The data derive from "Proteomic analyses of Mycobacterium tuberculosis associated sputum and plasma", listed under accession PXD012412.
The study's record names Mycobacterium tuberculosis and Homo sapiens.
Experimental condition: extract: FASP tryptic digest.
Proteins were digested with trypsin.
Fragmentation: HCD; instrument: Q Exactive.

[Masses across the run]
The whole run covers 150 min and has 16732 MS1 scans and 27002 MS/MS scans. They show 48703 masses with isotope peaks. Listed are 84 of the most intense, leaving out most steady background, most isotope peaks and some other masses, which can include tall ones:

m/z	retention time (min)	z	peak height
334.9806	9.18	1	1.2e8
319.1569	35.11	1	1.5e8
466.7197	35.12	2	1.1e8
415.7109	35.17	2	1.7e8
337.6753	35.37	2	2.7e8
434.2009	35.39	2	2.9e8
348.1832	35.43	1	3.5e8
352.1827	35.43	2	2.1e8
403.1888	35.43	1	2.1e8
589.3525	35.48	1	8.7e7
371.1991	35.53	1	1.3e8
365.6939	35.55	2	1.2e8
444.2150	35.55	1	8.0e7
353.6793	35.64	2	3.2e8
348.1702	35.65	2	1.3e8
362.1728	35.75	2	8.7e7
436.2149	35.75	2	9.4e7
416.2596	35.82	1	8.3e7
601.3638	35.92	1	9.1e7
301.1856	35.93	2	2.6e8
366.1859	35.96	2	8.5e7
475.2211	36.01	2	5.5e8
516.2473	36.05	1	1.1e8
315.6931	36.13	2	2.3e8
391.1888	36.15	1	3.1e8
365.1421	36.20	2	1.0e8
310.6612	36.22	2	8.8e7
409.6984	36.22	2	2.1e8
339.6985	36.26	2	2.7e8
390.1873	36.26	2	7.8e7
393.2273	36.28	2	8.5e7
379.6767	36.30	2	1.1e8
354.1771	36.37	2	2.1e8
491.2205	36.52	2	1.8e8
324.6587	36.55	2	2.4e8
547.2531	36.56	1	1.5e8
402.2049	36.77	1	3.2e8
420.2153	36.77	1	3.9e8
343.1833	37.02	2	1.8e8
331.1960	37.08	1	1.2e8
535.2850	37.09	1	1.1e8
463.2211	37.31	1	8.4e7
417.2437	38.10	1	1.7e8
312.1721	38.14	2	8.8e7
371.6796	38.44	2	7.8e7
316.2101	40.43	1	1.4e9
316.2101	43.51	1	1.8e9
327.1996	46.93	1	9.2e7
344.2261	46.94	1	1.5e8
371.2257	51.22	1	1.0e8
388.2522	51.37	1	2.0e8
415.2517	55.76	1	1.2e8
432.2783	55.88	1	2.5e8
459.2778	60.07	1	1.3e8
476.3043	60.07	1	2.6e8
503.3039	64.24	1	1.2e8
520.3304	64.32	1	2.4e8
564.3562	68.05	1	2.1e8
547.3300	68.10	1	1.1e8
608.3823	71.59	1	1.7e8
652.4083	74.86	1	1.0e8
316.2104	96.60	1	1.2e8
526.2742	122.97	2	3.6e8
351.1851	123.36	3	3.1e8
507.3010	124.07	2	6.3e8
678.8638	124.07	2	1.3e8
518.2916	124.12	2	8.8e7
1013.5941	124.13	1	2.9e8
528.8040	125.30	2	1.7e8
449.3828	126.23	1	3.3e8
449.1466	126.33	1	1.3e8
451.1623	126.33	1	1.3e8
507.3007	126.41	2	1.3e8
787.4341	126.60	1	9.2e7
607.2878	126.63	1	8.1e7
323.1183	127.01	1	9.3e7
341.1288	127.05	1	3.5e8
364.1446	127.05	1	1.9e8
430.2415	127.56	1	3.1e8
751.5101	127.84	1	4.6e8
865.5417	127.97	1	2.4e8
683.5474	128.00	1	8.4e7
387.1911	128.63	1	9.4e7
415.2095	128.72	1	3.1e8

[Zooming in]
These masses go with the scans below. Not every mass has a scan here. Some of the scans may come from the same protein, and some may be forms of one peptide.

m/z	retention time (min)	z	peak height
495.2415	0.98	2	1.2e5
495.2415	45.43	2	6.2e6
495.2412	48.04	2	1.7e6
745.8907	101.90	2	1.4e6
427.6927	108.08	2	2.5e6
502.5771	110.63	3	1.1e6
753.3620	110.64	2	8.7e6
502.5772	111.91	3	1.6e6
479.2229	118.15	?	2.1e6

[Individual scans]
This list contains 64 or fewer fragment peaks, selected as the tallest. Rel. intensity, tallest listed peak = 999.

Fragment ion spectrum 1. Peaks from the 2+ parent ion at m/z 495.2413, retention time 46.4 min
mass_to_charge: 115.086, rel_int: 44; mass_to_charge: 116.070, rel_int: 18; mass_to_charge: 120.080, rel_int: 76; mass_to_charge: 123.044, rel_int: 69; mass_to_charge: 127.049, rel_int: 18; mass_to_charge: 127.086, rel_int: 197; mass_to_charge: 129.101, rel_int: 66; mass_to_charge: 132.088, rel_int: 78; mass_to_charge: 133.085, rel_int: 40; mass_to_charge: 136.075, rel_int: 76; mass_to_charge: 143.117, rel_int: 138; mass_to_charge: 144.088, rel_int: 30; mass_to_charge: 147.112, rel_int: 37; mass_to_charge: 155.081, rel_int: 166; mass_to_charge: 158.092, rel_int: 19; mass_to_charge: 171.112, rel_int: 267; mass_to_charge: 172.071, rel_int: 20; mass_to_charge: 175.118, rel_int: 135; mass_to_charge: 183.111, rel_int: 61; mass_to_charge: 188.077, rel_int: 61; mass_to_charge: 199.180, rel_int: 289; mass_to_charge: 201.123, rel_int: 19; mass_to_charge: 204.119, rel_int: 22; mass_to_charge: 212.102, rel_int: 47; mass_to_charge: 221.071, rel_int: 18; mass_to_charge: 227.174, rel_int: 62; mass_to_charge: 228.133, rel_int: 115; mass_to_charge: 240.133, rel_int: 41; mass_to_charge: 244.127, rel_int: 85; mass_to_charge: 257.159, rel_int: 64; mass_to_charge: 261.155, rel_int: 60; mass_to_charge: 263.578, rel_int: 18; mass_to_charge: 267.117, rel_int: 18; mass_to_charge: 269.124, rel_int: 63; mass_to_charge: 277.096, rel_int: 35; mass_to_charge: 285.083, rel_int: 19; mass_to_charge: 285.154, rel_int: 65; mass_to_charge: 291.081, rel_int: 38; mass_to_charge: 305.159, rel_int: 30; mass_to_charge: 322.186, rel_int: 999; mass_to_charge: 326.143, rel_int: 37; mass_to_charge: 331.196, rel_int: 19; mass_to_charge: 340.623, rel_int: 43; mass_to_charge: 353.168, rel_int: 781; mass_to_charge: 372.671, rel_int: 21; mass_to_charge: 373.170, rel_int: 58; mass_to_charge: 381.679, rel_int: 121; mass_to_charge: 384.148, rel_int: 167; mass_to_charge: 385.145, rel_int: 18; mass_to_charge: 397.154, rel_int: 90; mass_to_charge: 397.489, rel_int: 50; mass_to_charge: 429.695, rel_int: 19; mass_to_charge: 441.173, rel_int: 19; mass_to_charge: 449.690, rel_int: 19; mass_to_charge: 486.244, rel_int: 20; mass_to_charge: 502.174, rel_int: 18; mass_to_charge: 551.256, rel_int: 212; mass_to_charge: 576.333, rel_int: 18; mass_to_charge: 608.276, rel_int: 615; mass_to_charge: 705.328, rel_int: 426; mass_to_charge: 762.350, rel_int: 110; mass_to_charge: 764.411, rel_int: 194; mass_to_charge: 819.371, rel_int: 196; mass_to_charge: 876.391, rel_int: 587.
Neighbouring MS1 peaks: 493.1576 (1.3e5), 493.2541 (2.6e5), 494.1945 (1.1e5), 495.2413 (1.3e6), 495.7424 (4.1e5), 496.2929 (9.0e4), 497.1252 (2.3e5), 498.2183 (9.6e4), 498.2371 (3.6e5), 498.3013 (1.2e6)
Leading candidate: (+57.02)-NLPNGDFR
Confidence: 85%
From: Complement C1r subcomponent (C1R, P00736)
Fragment ions: y1 = 175.12, y2 = 322.19, y5 = 608.28, y6 = 705.33, y6^2 = 353.17, b1 = 172.07, b2 = 285.15, y1-NH3 = 158.09, y2-NH3 = 305.16, a2 = 257.16, internal-PN = 212.10, internal-PNG = 269.12, internal-PNGD = 384.15, imm F = 120.08

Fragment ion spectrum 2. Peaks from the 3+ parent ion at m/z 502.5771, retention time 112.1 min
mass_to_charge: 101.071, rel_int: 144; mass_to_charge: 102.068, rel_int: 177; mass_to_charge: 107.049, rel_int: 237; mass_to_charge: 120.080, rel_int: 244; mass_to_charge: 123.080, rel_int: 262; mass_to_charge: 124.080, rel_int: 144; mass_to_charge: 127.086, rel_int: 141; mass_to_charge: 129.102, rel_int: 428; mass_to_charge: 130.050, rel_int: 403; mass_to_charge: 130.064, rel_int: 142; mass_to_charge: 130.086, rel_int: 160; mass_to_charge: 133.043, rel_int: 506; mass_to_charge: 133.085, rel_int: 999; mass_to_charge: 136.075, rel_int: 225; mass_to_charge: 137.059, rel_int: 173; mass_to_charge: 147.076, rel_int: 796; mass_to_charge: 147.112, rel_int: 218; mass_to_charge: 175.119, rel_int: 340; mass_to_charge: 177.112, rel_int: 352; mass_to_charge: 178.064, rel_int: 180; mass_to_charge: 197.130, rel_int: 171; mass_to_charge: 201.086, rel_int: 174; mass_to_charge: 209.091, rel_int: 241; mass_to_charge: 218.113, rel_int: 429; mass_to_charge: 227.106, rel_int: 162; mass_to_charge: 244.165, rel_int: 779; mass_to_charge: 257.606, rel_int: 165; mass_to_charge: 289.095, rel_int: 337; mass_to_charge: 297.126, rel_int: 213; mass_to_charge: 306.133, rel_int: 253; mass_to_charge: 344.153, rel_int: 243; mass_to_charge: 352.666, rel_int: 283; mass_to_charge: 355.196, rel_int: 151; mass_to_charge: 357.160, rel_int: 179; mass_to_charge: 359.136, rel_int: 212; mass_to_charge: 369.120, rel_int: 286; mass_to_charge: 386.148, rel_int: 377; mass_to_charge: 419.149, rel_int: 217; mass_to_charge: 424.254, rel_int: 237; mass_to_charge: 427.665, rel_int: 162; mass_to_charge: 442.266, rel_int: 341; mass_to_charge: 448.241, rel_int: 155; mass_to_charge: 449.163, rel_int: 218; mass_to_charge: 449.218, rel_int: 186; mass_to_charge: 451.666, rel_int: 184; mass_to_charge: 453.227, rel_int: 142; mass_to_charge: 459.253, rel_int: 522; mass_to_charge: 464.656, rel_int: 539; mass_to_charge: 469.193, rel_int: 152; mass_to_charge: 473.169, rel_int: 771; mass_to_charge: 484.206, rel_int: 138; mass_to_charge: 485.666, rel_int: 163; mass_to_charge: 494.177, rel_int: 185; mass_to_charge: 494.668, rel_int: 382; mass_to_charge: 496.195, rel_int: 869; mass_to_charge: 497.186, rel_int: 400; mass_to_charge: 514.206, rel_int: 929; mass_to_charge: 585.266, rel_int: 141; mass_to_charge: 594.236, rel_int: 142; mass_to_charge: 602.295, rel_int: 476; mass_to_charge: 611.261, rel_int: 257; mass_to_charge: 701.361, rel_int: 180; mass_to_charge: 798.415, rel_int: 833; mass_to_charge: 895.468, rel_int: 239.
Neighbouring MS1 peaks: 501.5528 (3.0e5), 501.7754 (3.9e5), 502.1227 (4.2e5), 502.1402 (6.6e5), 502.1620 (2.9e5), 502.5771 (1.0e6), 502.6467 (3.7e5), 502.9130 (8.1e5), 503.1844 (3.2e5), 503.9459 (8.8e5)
Leading candidate: QPC(+57.02)QPPPVC(+57.02)PTPK
Confidence: 99%
From: Small proline-rich protein 2E (SPRR2E, P22531) (or a close relative)
Fragment ions: y1 = 147.11, y2 = 244.17, y4 = 442.27, y5 = 602.30, y6 = 701.36, y7 = 798.42, y8 = 895.47, y8^2 = 448.24, b3 = 386.15, b4 = 514.21, b5 = 611.26, y1-H2O = 129.10, y1-NH3 = 130.09, y4-H2O = 424.25, y5-NH3 = 585.27, b2-NH3 = 209.09, b3-NH3 = 369.12, b4-H2O = 496.20, b5-NH3 = 594.24, a1 = 101.07, internal-PVC(+57.02) = 357.16, internal-C(+57.02)PT = 359.14, imm C(cam) = 133.04

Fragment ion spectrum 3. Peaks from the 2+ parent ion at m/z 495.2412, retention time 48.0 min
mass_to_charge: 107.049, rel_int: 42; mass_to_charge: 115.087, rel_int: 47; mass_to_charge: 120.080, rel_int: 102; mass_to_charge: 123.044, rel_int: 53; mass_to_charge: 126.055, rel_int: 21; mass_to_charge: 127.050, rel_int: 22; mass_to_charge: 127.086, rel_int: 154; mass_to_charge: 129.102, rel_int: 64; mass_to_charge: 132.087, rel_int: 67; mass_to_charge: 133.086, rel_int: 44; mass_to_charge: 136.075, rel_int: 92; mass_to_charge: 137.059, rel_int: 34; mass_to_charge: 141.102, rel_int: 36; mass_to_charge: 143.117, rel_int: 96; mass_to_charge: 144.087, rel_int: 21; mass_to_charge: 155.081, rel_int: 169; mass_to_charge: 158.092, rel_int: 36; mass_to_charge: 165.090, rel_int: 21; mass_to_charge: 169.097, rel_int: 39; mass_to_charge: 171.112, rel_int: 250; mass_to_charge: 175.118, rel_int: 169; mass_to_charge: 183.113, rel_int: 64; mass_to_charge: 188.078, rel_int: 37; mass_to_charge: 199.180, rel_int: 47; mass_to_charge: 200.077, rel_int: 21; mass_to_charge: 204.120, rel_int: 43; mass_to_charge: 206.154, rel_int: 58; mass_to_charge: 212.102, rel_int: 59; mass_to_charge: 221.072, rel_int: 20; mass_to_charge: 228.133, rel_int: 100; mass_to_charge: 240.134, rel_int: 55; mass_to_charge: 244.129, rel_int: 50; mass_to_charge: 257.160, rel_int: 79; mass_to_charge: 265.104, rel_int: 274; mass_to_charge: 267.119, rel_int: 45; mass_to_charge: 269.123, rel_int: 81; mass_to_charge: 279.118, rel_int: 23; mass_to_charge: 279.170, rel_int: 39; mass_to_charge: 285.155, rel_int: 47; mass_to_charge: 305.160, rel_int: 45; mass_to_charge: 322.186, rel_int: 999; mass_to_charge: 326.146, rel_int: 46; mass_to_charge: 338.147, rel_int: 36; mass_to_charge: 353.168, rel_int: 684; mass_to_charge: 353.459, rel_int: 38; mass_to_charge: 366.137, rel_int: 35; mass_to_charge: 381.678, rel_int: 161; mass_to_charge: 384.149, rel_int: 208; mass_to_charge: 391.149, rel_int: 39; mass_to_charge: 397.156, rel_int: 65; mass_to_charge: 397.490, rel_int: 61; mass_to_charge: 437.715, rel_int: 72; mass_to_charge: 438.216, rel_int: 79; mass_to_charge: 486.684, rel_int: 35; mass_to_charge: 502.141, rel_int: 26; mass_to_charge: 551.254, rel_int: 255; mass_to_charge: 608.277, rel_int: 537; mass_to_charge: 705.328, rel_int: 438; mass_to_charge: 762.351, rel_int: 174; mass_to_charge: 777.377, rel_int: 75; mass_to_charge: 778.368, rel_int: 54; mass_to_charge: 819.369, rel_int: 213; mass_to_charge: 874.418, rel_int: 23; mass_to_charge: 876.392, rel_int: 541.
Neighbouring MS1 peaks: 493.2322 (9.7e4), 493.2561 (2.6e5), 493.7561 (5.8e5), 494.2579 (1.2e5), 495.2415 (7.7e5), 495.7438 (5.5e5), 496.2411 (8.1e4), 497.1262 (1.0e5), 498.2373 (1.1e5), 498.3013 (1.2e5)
Same precursor as scan 1, but 2 min later. The peaks in common include scan 1's b2, y1, y2, y5, y6 and y6^2.
Leading candidate: (+57.02)-NLPNGDFR
Confidence: 55%
Competing matches: NLPNGD(+57.02)FR - 10%
From: Complement C1r subcomponent (C1R, P00736), if the peptide is right
Fragment ions for the first candidate: y1 = 175.12, y2 = 322.19, y5 = 608.28, y6 = 705.33, y6^2 = 353.17, b2 = 285.16, y1-NH3 = 158.09, y2-NH3 = 305.16, a2 = 257.16, internal-PN = 212.10, internal-PNG = 269.12, internal-PNGD = 384.15, imm F = 120.08

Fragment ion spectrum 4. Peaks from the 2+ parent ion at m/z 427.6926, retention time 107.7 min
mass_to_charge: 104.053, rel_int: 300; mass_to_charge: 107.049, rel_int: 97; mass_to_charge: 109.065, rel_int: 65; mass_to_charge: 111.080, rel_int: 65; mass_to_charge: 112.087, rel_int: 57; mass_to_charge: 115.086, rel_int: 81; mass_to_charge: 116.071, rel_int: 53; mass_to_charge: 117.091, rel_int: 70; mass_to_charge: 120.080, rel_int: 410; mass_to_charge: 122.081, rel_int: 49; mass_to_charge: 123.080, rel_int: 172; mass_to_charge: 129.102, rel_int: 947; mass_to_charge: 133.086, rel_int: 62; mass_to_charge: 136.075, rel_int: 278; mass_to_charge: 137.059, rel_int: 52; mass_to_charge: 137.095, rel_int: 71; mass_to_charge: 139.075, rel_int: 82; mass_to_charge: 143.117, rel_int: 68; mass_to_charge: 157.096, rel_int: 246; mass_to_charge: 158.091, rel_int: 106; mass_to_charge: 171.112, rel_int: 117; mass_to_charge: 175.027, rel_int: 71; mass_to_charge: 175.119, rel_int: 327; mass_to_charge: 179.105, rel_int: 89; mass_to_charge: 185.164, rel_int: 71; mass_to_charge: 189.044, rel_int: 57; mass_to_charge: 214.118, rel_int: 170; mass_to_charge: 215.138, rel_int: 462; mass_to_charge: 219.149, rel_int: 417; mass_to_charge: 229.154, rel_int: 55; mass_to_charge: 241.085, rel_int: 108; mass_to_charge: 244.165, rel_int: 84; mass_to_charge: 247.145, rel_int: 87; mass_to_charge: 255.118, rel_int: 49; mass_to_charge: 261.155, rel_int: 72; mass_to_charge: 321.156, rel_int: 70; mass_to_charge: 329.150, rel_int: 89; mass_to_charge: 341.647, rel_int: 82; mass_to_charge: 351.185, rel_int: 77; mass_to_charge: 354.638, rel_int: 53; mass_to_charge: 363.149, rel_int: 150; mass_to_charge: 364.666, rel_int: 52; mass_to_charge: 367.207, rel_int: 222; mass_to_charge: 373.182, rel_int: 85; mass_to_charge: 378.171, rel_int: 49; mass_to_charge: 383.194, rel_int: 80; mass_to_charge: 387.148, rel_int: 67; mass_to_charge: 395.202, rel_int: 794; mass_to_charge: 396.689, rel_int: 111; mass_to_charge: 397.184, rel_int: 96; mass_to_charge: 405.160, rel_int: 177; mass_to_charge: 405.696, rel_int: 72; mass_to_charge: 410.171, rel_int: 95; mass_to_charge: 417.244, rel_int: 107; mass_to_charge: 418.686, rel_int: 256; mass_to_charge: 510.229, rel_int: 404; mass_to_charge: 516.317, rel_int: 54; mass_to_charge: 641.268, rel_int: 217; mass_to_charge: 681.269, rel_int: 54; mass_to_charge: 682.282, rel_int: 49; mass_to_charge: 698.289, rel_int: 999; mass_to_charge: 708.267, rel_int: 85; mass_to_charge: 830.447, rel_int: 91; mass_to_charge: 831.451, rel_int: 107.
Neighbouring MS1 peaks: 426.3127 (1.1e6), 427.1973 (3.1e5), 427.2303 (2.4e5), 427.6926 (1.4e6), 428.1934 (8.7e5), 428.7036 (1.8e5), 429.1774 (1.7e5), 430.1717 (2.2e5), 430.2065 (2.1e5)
Leading candidate: (+43.01)-LGMDGYR
Confidence: 90%
From: Lysozyme C (LYZ, P61626)
Fragment ions: y1 = 175.12, y3 = 395.20, y4 = 510.23, y5 = 641.27, y6 = 698.29, b1 = 157.10, b2 = 214.12, y1-NH3 = 158.09, y2-NH3 = 321.16, y6-NH3 = 681.27, a1 = 129.10, precursor-H2O^2 = 418.69, imm M = 104.05, imm R-NH3 = 112.09, imm Y = 136.08

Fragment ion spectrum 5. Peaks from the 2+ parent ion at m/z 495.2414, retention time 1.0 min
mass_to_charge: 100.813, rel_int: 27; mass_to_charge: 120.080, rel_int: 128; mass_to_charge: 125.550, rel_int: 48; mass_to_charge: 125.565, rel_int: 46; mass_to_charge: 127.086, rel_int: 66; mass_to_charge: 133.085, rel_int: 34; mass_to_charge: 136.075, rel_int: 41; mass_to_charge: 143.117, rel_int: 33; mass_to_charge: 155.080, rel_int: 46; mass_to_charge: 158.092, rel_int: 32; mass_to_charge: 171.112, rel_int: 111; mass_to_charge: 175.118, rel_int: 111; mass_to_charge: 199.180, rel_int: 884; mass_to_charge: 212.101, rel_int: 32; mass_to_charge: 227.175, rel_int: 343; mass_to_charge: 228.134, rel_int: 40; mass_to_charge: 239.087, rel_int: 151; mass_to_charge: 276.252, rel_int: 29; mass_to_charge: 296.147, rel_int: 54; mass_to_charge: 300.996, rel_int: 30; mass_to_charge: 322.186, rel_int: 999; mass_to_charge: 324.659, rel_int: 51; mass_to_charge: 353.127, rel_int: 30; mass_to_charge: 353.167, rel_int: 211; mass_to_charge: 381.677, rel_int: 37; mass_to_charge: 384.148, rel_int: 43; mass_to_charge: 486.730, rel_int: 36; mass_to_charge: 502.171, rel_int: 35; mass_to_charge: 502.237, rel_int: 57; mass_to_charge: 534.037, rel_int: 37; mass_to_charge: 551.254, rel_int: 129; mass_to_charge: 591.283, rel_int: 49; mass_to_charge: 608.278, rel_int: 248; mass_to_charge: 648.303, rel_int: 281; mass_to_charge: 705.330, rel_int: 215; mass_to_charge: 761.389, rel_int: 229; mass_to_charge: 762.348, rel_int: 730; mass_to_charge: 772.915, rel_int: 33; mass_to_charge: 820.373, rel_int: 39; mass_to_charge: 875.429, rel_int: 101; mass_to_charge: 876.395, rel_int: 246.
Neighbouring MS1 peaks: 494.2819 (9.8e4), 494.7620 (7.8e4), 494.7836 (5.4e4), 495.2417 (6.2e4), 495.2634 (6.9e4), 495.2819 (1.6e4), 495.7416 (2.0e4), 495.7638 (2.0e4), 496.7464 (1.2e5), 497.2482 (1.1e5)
Leading candidate: NLPNGD(+57.02)FR
Confidence: 70%
From: Complement C1r subcomponent (C1R, P00736), if the peptide is right
Fragment ions: y1 = 175.12, y2 = 322.19, y4 = 551.25, y6 = 762.35, y6^2 = 381.68, y7 = 875.43, b2 = 228.13, y1-NH3 = 158.09, precursor-NH3^2 = 486.73, imm F = 120.08

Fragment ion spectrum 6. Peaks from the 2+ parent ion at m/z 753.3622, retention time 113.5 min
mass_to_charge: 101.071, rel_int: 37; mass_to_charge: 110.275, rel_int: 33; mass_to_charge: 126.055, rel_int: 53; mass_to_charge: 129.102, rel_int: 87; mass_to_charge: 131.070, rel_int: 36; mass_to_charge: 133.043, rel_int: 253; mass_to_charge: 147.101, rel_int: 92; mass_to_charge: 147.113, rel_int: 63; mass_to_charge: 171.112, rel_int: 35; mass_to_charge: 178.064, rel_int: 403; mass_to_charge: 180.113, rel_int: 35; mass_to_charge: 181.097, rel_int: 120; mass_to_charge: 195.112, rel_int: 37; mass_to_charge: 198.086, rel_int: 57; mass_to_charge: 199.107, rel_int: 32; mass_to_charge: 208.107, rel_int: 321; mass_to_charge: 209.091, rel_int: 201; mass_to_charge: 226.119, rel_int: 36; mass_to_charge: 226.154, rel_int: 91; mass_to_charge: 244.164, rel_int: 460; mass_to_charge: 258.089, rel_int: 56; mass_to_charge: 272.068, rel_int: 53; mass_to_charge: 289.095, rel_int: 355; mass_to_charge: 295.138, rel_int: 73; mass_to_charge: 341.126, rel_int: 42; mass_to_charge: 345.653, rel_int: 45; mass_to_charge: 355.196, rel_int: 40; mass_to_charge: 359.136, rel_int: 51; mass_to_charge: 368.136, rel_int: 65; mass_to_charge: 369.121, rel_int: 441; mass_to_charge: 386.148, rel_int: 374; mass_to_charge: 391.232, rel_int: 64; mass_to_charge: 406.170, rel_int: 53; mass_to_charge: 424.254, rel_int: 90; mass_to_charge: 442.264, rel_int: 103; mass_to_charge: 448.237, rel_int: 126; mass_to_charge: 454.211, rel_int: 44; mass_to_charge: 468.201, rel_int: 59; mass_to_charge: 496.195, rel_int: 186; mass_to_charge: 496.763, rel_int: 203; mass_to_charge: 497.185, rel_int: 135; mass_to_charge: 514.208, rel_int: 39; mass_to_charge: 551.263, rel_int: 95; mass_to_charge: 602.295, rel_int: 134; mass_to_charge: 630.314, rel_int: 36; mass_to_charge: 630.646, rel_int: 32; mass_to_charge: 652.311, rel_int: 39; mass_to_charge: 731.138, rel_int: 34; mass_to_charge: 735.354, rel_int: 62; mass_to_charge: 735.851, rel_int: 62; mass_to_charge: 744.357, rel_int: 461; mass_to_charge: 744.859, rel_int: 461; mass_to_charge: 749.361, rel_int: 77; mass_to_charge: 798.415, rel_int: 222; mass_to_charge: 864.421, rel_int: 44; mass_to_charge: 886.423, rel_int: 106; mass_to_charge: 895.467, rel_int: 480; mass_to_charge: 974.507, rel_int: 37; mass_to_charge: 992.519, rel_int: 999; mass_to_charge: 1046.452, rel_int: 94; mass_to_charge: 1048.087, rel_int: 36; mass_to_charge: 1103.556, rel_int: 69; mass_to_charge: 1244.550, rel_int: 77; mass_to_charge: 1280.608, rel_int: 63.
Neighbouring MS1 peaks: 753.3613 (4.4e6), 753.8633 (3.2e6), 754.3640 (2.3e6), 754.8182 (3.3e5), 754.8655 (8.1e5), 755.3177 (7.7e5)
The same neutral mass as scan 2, in a different charge state. Recurring here: scan 2's b4, y1, y2, y4, y5, y7, y8 and y8^2.
Leading candidate: QPC(+57.02)QPPPVC(+57.02)PTPK
Confidence: 99%
From: Small proline-rich protein 2E (SPRR2E, P22531) (or a close relative)
Fragment ions: y1 = 147.11, y2 = 244.16, y4 = 442.26, y5 = 602.30, y7 = 798.42, y8 = 895.47, y8^2 = 448.24, y9 = 992.52, y9^2 = 496.76, y11 = 1280.61, b2 = 226.12, b3 = 386.15, b4 = 514.21, y1-H2O = 129.10, y2-H2O = 226.15, y4-H2O = 424.25, y9-H2O = 974.51, y10-NH3 = 1103.56, b2-H2O = 208.11, b2-NH3 = 209.09, b3-H2O = 368.14, b3-NH3 = 369.12, b4-H2O = 496.20, b4-NH3 = 497.19, b8-H2O = 886.42, b9-H2O = 1046.45, b11-H2O = 1244.55, a1 = 101.07, precursor-H2O^2 = 744.36, internal-PT-CO = 171.11, internal-PT-H2O = 181.10, internal-PP = 195.11, internal-PT = 199.11, internal-PC(+57.02) = 258.09, internal-C(+57.02)Q = 289.10, internal-C(+57.02)PT-H2O = 341.13, internal-C(+57.02)PT = 359.14, internal-PPPV = 391.23, internal-PPVC(+57.02) = 454.21, internal-PPPVC(+57.02) = 551.26, internal-PPVC(+57.02)PT = 652.31, imm C(cam) = 133.04, precursor-H2O^2 iso1 = 744.86

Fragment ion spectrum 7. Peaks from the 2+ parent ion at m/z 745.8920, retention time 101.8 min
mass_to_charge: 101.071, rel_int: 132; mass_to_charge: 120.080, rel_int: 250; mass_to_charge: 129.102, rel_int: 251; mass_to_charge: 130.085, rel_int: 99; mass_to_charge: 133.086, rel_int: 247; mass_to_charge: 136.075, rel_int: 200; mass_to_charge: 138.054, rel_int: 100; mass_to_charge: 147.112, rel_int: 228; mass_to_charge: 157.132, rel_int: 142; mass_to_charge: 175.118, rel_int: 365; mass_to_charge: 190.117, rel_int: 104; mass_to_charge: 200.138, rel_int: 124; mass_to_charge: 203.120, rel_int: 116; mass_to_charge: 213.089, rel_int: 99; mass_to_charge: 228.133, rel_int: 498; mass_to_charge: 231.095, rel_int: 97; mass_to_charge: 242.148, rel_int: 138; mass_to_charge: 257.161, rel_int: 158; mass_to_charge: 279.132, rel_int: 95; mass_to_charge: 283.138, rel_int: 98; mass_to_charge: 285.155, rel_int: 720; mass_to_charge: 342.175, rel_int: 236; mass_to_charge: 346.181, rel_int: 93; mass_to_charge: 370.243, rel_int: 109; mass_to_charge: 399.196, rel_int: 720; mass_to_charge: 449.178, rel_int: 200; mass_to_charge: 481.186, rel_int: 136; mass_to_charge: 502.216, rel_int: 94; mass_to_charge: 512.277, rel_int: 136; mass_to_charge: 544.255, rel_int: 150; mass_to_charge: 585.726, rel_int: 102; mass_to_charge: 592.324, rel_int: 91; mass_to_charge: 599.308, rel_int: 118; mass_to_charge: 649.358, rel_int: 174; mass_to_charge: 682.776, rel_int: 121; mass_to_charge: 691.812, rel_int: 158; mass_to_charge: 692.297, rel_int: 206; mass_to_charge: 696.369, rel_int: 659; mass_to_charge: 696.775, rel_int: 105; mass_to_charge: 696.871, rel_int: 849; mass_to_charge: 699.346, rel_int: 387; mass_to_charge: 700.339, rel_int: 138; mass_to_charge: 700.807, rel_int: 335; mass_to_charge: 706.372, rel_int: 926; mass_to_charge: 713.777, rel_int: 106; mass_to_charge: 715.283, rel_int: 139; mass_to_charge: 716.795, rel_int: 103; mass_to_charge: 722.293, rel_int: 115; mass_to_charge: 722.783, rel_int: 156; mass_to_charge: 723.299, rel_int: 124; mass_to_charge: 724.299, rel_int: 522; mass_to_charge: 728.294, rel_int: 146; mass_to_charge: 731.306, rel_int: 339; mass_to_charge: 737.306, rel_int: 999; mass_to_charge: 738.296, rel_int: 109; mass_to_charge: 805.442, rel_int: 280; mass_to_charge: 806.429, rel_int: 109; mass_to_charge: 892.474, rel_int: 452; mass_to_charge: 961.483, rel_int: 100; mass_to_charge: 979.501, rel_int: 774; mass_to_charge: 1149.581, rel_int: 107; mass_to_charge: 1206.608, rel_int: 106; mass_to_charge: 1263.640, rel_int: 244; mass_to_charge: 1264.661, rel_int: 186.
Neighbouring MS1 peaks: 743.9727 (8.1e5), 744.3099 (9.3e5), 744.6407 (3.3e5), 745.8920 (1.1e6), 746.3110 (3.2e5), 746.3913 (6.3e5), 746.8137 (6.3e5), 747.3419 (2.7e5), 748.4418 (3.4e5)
Leading candidate: (+43.01)-AIGGGLSSVGGGSSTIK
Confidence: 90%
From: Keratin, type II cytoskeletal 6A (KRT6A, P02538) (or a close relative), a common contaminant
Fragment ions: y1 = 147.11, y6 = 592.32, y7 = 649.36, y8 = 706.37, y9 = 805.44, y10 = 892.47, y11 = 979.50, y14 = 1206.61, y15 = 1263.64, b2 = 228.13, b3 = 285.16, b4 = 342.18, b5 = 399.20, b6 = 512.28, b7 = 599.31, y1-H2O = 129.10, y1-NH3 = 130.09, y11-H2O = 961.48, a2 = 200.14, a3 = 257.16

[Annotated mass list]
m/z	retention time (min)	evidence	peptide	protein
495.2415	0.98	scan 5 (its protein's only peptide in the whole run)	NLPNGD(+57.02)FR (uncertain)	C1R, if the peptide is right (rests on one peptide)
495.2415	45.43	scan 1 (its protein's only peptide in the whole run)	(+57.02)-NLPNGDFR	C1R (rests on one peptide)
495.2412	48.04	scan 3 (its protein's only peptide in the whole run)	(+57.02)-NLPNGDFR (uncertain)	C1R, if the peptide is right (rests on one peptide)
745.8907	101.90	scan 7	(+43.01)-AIGGGLSSVGGGSSTIK	KRT6A (or a close relative), a contaminant
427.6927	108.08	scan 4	(+43.01)-LGMDGYR	LYZ
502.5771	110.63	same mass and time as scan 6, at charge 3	QPC(+57.02)QPPPVC(+57.02)PTPK	SPRR2E (or a close relative)
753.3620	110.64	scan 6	QPC(+57.02)QPPPVC(+57.02)PTPK	SPRR2E (or a close relative)
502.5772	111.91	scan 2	QPC(+57.02)QPPPVC(+57.02)PTPK	SPRR2E (or a close relative)
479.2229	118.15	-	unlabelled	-